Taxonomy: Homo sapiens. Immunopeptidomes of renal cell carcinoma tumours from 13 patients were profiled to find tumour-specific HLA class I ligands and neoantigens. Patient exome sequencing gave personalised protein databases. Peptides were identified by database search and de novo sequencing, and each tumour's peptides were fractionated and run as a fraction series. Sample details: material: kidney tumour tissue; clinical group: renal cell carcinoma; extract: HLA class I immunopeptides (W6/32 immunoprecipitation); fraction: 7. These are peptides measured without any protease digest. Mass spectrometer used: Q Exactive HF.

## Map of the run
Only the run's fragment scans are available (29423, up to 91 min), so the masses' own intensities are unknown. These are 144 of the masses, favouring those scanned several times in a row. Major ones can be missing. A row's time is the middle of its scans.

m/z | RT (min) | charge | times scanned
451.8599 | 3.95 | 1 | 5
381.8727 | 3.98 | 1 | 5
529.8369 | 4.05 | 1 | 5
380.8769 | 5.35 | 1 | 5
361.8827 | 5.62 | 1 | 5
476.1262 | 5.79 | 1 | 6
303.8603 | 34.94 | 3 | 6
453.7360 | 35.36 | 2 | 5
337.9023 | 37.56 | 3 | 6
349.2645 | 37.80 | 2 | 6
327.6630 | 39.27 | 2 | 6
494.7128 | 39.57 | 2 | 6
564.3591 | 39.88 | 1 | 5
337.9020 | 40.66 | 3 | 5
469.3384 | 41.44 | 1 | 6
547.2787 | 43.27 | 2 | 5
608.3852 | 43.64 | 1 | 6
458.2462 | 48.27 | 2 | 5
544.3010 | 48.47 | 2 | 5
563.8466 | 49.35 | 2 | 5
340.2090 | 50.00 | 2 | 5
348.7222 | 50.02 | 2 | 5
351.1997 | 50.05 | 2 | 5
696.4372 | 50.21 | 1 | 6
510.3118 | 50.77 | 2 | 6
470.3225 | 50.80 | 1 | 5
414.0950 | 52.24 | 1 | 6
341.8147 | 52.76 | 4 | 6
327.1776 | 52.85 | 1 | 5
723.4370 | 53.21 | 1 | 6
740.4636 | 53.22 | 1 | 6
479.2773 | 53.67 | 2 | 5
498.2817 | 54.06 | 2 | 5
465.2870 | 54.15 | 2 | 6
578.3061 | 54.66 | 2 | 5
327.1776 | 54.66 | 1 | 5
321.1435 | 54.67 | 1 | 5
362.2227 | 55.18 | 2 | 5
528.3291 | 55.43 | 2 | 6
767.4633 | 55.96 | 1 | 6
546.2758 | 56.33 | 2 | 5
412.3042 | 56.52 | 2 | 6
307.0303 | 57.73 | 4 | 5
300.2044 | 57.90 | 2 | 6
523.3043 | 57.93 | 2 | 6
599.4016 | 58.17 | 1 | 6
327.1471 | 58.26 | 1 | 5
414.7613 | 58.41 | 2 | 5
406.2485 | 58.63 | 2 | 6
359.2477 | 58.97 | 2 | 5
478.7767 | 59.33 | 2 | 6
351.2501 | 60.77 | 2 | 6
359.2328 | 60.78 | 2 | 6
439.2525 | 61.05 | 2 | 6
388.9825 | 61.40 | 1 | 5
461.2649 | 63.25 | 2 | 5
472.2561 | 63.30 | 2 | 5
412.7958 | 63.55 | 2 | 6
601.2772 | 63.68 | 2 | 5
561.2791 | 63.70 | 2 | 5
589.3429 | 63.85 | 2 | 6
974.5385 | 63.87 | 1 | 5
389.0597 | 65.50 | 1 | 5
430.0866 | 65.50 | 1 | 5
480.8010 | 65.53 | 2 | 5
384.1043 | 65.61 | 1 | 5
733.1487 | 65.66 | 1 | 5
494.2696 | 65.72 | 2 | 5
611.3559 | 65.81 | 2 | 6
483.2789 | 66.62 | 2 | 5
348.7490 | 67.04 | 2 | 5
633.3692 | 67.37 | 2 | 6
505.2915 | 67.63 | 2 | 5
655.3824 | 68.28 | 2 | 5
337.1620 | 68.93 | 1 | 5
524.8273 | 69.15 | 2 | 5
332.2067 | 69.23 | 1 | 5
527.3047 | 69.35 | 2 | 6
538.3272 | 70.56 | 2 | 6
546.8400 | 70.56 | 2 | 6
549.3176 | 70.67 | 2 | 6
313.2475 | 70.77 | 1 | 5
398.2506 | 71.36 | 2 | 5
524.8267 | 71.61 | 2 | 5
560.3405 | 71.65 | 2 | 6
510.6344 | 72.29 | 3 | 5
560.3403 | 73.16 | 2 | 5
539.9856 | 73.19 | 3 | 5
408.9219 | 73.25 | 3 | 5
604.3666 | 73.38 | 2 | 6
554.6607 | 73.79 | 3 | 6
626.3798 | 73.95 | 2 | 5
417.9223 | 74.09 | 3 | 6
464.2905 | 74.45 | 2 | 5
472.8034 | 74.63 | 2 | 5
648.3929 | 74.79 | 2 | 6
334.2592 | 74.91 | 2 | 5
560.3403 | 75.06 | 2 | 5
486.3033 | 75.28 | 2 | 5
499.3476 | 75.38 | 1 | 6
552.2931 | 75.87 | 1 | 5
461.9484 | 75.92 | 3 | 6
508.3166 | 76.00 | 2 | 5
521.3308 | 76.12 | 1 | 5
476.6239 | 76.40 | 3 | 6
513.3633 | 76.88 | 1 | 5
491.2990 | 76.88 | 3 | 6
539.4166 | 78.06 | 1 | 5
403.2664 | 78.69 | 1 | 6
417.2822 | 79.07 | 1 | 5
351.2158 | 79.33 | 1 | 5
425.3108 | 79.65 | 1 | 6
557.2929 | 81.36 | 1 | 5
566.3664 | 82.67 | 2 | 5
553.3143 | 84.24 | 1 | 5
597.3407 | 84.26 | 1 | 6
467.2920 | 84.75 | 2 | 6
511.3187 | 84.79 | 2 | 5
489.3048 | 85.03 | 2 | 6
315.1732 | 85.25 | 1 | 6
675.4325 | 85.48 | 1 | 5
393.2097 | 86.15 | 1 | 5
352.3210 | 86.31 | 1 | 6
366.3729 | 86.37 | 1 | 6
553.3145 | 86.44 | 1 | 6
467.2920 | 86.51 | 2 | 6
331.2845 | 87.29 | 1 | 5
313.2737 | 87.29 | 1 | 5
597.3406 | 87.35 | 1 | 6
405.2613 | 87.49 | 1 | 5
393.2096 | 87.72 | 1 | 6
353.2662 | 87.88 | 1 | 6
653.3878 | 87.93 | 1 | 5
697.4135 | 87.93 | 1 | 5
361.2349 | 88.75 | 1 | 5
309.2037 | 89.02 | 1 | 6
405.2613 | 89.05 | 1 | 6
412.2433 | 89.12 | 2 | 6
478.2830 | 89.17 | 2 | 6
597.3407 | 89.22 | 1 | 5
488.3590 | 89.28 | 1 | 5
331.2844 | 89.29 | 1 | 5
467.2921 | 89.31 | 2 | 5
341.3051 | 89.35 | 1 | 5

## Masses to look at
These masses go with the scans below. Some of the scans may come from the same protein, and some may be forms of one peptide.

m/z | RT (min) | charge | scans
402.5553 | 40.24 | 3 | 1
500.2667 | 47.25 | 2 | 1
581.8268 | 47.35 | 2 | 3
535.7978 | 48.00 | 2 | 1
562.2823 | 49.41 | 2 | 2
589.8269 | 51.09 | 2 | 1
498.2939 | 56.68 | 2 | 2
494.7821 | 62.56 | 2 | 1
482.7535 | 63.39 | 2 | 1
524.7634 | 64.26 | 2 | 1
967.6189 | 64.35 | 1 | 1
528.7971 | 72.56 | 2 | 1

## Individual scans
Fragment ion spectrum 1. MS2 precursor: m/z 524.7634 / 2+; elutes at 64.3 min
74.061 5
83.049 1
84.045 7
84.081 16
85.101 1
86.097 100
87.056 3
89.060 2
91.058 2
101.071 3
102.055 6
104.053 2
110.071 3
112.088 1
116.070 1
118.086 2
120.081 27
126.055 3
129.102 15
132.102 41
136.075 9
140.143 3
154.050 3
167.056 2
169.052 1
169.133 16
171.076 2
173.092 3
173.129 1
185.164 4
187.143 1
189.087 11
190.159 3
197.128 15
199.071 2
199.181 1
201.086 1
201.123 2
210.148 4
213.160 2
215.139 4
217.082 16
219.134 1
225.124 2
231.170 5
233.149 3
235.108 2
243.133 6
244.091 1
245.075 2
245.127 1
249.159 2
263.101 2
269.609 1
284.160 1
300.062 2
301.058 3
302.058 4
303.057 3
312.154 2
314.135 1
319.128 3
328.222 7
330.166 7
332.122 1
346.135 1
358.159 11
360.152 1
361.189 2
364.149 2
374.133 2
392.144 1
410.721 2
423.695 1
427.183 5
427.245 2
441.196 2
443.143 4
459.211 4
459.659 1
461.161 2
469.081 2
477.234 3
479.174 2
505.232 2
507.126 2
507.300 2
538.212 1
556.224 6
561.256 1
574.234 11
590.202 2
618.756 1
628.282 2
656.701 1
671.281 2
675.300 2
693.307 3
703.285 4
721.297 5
Assignment: SELEDFPVL
Estimated confidence: 99%
Next best: -
Assignments: 132.102 y1, 231.170 y2, 328.222 y3, 217.082 b2, 330.166 b3, 459.211 b4, 574.234 b5, 721.297 b6, 213.160 y2-H2O, 199.071 b2-H2O, 312.154 b3-H2O, 441.196 b4-H2O, 556.224 b5-H2O, 703.285 b6-H2O, 189.087 a2, 693.307 a6, 169.133 PV-CO internal, 197.128 PV internal, 215.139 EL-CO internal, 225.124 EL-H2O internal, 235.108 DF-CO internal, 243.133 EL internal, 245.075 ED internal, 245.127 FP internal, 263.101 DF internal, 358.159 LED internal, 360.152 DFP internal, 374.133 EDF-H2O internal, 392.144 EDF internal, 505.232 LEDF internal, 84.045 imm. E-H2O, 86.097 imm. L/I, 102.055 imm. E, 120.081 imm. F

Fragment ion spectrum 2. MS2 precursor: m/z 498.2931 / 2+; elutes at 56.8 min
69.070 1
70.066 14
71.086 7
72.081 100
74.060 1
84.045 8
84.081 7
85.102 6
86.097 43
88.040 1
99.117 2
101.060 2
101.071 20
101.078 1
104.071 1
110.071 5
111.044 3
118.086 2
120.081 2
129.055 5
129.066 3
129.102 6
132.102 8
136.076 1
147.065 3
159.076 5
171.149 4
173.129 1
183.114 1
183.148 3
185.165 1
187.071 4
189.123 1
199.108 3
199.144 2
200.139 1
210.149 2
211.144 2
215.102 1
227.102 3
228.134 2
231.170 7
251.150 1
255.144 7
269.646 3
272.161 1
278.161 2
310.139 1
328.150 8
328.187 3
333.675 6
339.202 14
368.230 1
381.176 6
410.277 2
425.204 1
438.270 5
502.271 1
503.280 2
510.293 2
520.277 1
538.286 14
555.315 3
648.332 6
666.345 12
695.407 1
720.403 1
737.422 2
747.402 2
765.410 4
Assignment: PETPIQVVL
Estimated confidence: 99%
Next best: -
Assignments: 132.102 y1, 231.170 y2, 227.102 b2, 328.150 b3, 425.204 b4, 538.286 b5, 666.345 b6, 765.410 b7, 310.139 b3-H2O, 520.277 b5-H2O, 648.332 b6-H2O, 747.402 b7-H2O, 199.108 a2, 510.293 a5, 737.422 a7, 171.149 VV-CO internal, 183.148 PI-CO internal, 199.144 VV internal, 200.139 QV-CO internal, 211.144 PI internal, 228.134 QV internal, 339.202 PIQ internal, 438.270 PIQV internal, 70.066 imm. P, 72.081 imm. V, 74.060 imm. T, 84.045 imm. E-H2O, 86.097 imm. L/I, 101.071 imm. Q

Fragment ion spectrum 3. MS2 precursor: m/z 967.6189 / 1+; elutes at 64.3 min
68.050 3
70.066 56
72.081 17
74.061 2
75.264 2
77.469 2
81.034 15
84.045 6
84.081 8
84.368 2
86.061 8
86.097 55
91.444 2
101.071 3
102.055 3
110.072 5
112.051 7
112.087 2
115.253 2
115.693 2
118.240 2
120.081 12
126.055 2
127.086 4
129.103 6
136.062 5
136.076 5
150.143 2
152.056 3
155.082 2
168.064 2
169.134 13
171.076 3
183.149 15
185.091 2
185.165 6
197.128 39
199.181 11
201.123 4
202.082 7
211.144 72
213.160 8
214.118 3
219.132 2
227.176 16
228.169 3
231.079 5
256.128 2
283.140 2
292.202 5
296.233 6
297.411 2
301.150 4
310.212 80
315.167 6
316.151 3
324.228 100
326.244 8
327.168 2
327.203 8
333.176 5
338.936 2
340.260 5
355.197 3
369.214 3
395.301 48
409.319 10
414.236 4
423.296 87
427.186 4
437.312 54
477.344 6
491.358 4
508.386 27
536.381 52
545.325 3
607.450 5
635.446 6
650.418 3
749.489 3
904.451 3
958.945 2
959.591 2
Assignment: VPLIIVNSI
Estimated confidence: 98%
Next best: -
Assignments: 219.132 y2, 333.176 y3, 545.325 y5, 197.128 b2, 310.212 b3, 423.296 b4, 536.381 b5, 635.446 b6, 749.489 b7, 201.123 y2-H2O, 315.167 y3-H2O, 414.236 y4-H2O, 169.134 a2, 395.301 a4, 508.386 a5, 607.450 a6, 183.149 PL-CO internal, 185.165 IV-CO internal, 199.181 LI-CO internal, 202.082 NS internal, 211.144 PL internal, 213.160 IV internal, 214.118 VN internal, 227.176 LI internal, 283.140 VNS-H2O internal, 301.150 VNS internal, 324.228 PLI internal, 326.244 IIV internal, 327.203 IVN internal, 340.260 LII internal, 437.312 PLII internal, 650.418 PLIIVN internal, 70.066 imm. P, 72.081 imm. V, 86.097 imm. L/I

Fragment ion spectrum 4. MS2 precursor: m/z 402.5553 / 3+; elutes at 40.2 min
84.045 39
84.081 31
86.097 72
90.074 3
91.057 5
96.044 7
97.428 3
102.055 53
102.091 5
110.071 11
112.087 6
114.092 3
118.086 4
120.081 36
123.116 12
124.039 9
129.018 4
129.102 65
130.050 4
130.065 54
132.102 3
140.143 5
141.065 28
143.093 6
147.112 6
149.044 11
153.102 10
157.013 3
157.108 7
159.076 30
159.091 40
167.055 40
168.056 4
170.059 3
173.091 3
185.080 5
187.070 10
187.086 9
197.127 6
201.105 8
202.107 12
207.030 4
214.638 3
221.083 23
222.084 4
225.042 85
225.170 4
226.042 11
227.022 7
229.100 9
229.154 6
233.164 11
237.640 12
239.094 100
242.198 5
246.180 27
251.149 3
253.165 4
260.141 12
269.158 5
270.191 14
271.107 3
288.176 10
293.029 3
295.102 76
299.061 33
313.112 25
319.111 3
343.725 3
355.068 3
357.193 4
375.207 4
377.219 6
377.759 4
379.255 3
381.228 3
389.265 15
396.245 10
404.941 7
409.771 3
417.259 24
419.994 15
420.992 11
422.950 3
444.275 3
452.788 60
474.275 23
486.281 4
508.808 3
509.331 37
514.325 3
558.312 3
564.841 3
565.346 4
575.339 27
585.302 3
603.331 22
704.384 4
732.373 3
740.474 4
Assignment: RLFWEPMKV
Estimated confidence: 99%
Next best: -
Assignments: 118.086 y1, 246.180 y2, 377.219 y3, 474.275 y4, 237.640 y4 2+, 270.191 b2, 417.259 b3, 603.331 b4, 732.373 b5, 229.154 y2-NH3, 585.302 y5-H2O, 253.165 b2-NH3, 242.198 a2, 389.265 a3, 575.339 a4, 704.384 a5, 357.193 PMK internal, 84.045 imm. E-H2O, 84.081 imm. K-NH3, 86.097 imm. L/I, 102.055 imm. E, 112.087 imm. R-NH3, 120.081 imm. F, 159.091 imm. W

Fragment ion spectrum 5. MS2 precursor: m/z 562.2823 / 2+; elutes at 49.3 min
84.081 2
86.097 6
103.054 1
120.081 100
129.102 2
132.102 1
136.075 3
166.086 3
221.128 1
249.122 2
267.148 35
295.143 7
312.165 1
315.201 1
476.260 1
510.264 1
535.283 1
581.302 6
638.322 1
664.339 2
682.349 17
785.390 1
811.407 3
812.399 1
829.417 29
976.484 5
Assignment: FFFTARTSF
Estimated confidence: 99%
Next best: -
Assignments: 166.086 y1, 510.264 y4, 581.302 y5, 682.349 y6, 829.417 y7, 976.484 y8, 295.143 b2, 664.339 y6-H2O, 811.407 y7-H2O, 267.148 a2, 221.128 FT-CO internal, 249.122 FT internal, 476.260 FTAR internal, 120.081 imm. F

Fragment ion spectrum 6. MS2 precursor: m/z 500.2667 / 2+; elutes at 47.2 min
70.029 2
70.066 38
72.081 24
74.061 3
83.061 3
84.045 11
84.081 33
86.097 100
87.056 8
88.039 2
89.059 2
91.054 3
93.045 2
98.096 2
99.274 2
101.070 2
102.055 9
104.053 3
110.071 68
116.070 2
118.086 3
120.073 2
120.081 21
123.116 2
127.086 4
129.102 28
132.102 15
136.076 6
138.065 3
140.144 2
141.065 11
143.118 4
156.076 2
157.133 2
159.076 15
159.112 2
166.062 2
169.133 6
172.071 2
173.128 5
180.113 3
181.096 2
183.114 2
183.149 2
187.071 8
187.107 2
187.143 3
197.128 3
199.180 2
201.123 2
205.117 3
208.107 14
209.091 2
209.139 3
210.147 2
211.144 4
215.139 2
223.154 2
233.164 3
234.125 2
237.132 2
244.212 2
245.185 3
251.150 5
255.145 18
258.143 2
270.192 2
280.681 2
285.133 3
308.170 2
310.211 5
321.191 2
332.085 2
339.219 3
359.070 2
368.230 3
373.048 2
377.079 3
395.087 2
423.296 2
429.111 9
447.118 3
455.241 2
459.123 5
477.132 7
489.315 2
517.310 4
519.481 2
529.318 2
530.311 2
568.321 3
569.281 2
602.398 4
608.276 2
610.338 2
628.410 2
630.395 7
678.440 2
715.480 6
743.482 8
Assignment: unknown

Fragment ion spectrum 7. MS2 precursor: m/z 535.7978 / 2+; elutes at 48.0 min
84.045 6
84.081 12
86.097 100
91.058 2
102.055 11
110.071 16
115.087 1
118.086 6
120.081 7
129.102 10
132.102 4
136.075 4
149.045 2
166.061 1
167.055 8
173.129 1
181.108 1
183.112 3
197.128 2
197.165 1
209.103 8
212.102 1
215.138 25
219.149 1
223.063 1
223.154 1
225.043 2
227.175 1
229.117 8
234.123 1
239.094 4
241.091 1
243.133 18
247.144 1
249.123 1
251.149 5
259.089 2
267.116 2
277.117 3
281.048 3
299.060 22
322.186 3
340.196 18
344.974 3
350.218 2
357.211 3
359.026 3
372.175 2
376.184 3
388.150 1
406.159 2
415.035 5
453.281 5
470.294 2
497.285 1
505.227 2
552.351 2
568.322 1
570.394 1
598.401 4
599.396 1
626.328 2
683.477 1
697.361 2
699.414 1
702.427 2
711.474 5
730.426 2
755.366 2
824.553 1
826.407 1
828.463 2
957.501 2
Assignment: IEEFVIHAL
Estimated confidence: 99%
Next best: -
Assignments: 132.102 y1, 340.196 y3, 453.281 y4, 552.351 y5, 699.414 y6, 828.463 y7, 957.501 y8, 243.133 b2, 372.175 b3, 322.186 y3-H2O, 215.138 a2, 181.108 HA-CO internal, 209.103 HA internal, 219.149 FV-CO internal, 223.154 IH-CO internal, 247.144 FV internal, 249.123 EF-CO internal, 251.149 IH internal, 259.089 EE internal, 277.117 EF internal, 350.218 VIH internal, 376.184 EFV internal, 388.150 EEF-H2O internal, 406.159 EEF internal, 497.285 FVIH internal, 505.227 EEFV internal, 84.045 imm. E-H2O, 86.097 imm. L/I, 102.055 imm. E, 110.071 imm. H, 120.081 imm. F

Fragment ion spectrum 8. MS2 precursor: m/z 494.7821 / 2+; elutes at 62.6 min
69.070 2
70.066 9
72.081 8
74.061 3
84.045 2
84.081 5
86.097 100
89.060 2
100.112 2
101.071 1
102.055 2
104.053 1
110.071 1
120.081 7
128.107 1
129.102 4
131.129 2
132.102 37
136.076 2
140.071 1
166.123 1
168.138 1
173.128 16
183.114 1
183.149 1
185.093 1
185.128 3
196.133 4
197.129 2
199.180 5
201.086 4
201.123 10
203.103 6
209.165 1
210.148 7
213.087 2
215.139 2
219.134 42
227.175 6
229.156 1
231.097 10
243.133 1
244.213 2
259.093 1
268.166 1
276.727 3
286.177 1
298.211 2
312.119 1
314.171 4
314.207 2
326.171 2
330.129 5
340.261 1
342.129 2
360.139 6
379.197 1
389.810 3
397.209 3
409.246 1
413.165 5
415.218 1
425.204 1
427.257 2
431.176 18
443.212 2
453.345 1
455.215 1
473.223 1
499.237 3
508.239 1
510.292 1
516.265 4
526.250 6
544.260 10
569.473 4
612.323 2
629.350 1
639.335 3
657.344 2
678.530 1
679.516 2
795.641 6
Assignment: TEEAILISL
Estimated confidence: 99%
Next best: -
Assignments: 132.102 y1, 219.134 y2, 231.097 b2, 360.139 b3, 431.176 b4, 544.260 b5, 657.344 b6, 201.123 y2-H2O, 314.207 y3-H2O, 213.087 b2-H2O, 342.129 b3-H2O, 413.165 b4-H2O, 526.250 b5-H2O, 639.335 b6-H2O, 74.061 a1, 203.103 a2, 516.265 a5, 629.350 a6, 185.128 AI internal, 199.180 IL-CO internal, 201.086 EA internal, 227.175 IL internal, 259.093 EE internal, 298.211 AIL internal, 312.119 EEA-H2O internal, 314.171 EAI internal, 330.129 EEA internal, 340.261 ILI internal, 427.257 EAIL internal, 443.212 EEAI internal, 84.045 imm. E-H2O, 86.097 imm. L/I, 102.055 imm. E

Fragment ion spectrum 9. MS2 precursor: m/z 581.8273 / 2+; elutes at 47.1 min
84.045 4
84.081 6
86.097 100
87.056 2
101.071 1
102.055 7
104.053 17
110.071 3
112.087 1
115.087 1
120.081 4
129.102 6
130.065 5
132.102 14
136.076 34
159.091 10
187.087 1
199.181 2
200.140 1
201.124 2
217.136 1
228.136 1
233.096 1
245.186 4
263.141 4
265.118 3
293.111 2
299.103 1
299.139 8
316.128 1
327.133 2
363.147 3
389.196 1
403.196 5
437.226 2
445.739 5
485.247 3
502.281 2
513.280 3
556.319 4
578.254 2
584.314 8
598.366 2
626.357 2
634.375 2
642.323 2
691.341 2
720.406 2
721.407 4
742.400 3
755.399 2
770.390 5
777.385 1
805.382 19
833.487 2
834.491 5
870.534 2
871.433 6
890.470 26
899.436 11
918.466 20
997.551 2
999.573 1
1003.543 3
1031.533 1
Assignment: YEERINLIL
Estimated confidence: 99%
Next best: -
Assignments: 132.102 y1, 245.186 y2, 870.534 y7, 999.573 y8, 293.111 b2, 578.254 b4, 691.341 b5, 805.382 b6, 403.196 b6 2+, 918.466 b7, 1031.533 b8, 265.118 a2, 777.385 a6, 890.470 a7, 200.140 IN-CO internal, 228.136 IN internal, 513.280 ERIN internal, 84.045 imm. E-H2O, 86.097 imm. L/I, 87.056 imm. N, 102.055 imm. E, 112.087 imm. R-NH3, 136.076 imm. Y

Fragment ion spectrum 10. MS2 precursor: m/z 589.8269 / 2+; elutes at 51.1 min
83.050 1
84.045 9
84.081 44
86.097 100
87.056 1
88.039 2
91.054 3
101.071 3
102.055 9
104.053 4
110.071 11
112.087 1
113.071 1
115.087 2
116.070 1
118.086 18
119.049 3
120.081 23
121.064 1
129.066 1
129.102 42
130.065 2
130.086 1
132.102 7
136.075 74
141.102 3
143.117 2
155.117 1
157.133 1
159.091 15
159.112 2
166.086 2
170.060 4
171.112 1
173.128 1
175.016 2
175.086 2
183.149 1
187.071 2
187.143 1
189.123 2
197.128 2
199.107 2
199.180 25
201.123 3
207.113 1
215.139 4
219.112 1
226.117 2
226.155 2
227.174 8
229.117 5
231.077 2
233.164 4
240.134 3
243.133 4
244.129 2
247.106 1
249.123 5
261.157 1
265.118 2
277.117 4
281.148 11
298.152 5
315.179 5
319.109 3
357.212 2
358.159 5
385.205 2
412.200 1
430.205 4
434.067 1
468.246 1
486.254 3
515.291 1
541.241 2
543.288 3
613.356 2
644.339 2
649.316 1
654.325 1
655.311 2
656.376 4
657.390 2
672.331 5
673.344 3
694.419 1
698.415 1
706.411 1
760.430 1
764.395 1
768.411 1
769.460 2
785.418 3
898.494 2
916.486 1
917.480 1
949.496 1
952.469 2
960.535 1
Assignment: ILWKDIEYV
Estimated confidence: 55%
Next best: DLEWKIIYV 10%; anything else 35%
The fragments do not clearly separate these candidates.
Assignments (first sequence): 118.086 y1, 281.148 y2, 952.469 y7, 227.174 b2, 656.376 b5, 769.460 b6, 898.494 b7, 199.180 a2, 201.123 DI-CO internal, 215.139 IE-CO internal, 229.117 DI internal, 243.133 IE internal, 244.129 KD internal, 315.179 WK internal, 357.212 KDI internal, 358.159 DIE internal, 430.205 WKD internal, 486.254 KDIE internal, 543.288 LWKD internal, 84.045 imm. E-H2O, 84.081 imm. K-NH3, 86.097 imm. L/I, 88.039 imm. D, 102.055 imm. E, 136.075 imm. Y, 159.091 imm. W

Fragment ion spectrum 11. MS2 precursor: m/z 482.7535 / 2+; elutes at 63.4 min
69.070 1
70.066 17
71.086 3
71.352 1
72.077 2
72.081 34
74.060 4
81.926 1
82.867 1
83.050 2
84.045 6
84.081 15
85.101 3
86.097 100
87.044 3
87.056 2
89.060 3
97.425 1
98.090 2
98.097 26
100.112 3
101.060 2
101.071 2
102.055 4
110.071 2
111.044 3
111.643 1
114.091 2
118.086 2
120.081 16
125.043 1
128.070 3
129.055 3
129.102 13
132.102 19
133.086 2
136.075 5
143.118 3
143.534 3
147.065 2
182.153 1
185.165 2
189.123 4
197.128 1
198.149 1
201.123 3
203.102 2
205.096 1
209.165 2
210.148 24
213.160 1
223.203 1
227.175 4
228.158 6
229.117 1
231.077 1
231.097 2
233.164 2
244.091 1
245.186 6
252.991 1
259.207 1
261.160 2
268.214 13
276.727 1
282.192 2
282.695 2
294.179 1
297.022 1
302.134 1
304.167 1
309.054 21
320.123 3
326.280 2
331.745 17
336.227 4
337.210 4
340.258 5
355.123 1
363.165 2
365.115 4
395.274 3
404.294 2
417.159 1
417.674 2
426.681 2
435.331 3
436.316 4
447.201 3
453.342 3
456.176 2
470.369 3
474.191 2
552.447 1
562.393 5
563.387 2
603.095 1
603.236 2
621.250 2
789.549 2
Assignment: TEADGFVLL
Estimated confidence: 99%
Next best: -
Assignments: 132.102 y1, 245.186 y2, 231.097 b2, 302.134 b3, 417.159 b4, 621.250 b6, 114.091 y1-H2O, 227.175 y2-H2O, 456.176 b5-H2O, 603.236 b6-H2O, 74.060 a1, 203.102 a2, 244.091 ADG internal, 304.167 GFV internal, 320.123 DGF internal, 72.081 imm. V, 84.045 imm. E-H2O, 86.097 imm. L/I, 102.055 imm. E, 120.081 imm. F

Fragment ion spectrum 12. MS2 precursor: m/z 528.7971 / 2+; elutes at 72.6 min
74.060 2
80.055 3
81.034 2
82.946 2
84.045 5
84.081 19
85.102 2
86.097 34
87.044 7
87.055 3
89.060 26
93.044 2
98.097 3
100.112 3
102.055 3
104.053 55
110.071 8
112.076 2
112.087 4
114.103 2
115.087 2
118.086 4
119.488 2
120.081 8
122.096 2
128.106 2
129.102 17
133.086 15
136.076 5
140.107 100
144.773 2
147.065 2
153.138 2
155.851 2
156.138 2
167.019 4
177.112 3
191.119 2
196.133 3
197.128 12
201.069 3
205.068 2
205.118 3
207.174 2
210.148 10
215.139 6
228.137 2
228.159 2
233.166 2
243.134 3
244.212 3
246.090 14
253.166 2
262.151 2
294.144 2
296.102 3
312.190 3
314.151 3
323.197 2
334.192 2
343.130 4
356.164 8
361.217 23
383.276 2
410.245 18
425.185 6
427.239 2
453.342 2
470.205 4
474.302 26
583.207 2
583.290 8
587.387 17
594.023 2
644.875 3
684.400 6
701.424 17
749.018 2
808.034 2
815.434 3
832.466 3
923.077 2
Assignment: [-17.0265]-QLMNLIRSV
Estimated confidence: 99%
Next best: -
Assignments: 118.086 y1, 205.118 y2, 361.217 y3, 474.302 y4, 587.387 y5, 701.424 y6, 832.466 y7, 356.164 b3, 470.205 b4, 583.290 b5, 684.400 y6-NH3, 815.434 y7-NH3, 84.045 a1, 197.128 a2, 383.276 LIR internal, 86.097 imm. L/I, 87.055 imm. N, 104.053 imm. M, 112.087 imm. R-NH3

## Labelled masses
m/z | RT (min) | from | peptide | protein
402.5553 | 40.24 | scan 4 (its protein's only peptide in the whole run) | RLFWEPMKV | GPX3 (rests on one peptide)
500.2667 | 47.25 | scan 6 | unlabelled | -
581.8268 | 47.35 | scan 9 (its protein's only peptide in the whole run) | YEERINLIL | GNE (rests on one peptide)
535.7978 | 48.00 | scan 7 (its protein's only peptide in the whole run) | IEEFVIHAL | NBEAL1 (rests on one peptide)
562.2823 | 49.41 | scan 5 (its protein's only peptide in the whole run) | FFFTARTSF | RASSF3 (rests on one peptide)
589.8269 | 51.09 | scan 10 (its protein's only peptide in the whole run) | ILWKDIEYV (uncertain) | SYT9, if the peptide is right (rests on one peptide)
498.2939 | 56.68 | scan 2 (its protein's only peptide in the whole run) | PETPIQVVL | KIF12 (rests on one peptide)
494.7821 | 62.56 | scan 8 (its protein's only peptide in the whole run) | TEEAILISL | SPOUT1 (rests on one peptide)
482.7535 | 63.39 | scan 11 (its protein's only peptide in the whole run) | TEADGFVLL | UMAD1 (rests on one peptide)
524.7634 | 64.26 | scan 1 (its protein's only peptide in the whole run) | SELEDFPVL | EXD2 (rests on one peptide)
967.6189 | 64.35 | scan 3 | VPLIIVNSI | IER3IP1
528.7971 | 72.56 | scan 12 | [-17.0265]-QLMNLIRSV | IER3IP1

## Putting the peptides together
- Scans 3 and 12: 2 peptides of Immediate early response 3-interacting protein 1 (IER3IP1, Q9Y5U9). These scans cover residues 51-59 and 65-73 of its 82 residues.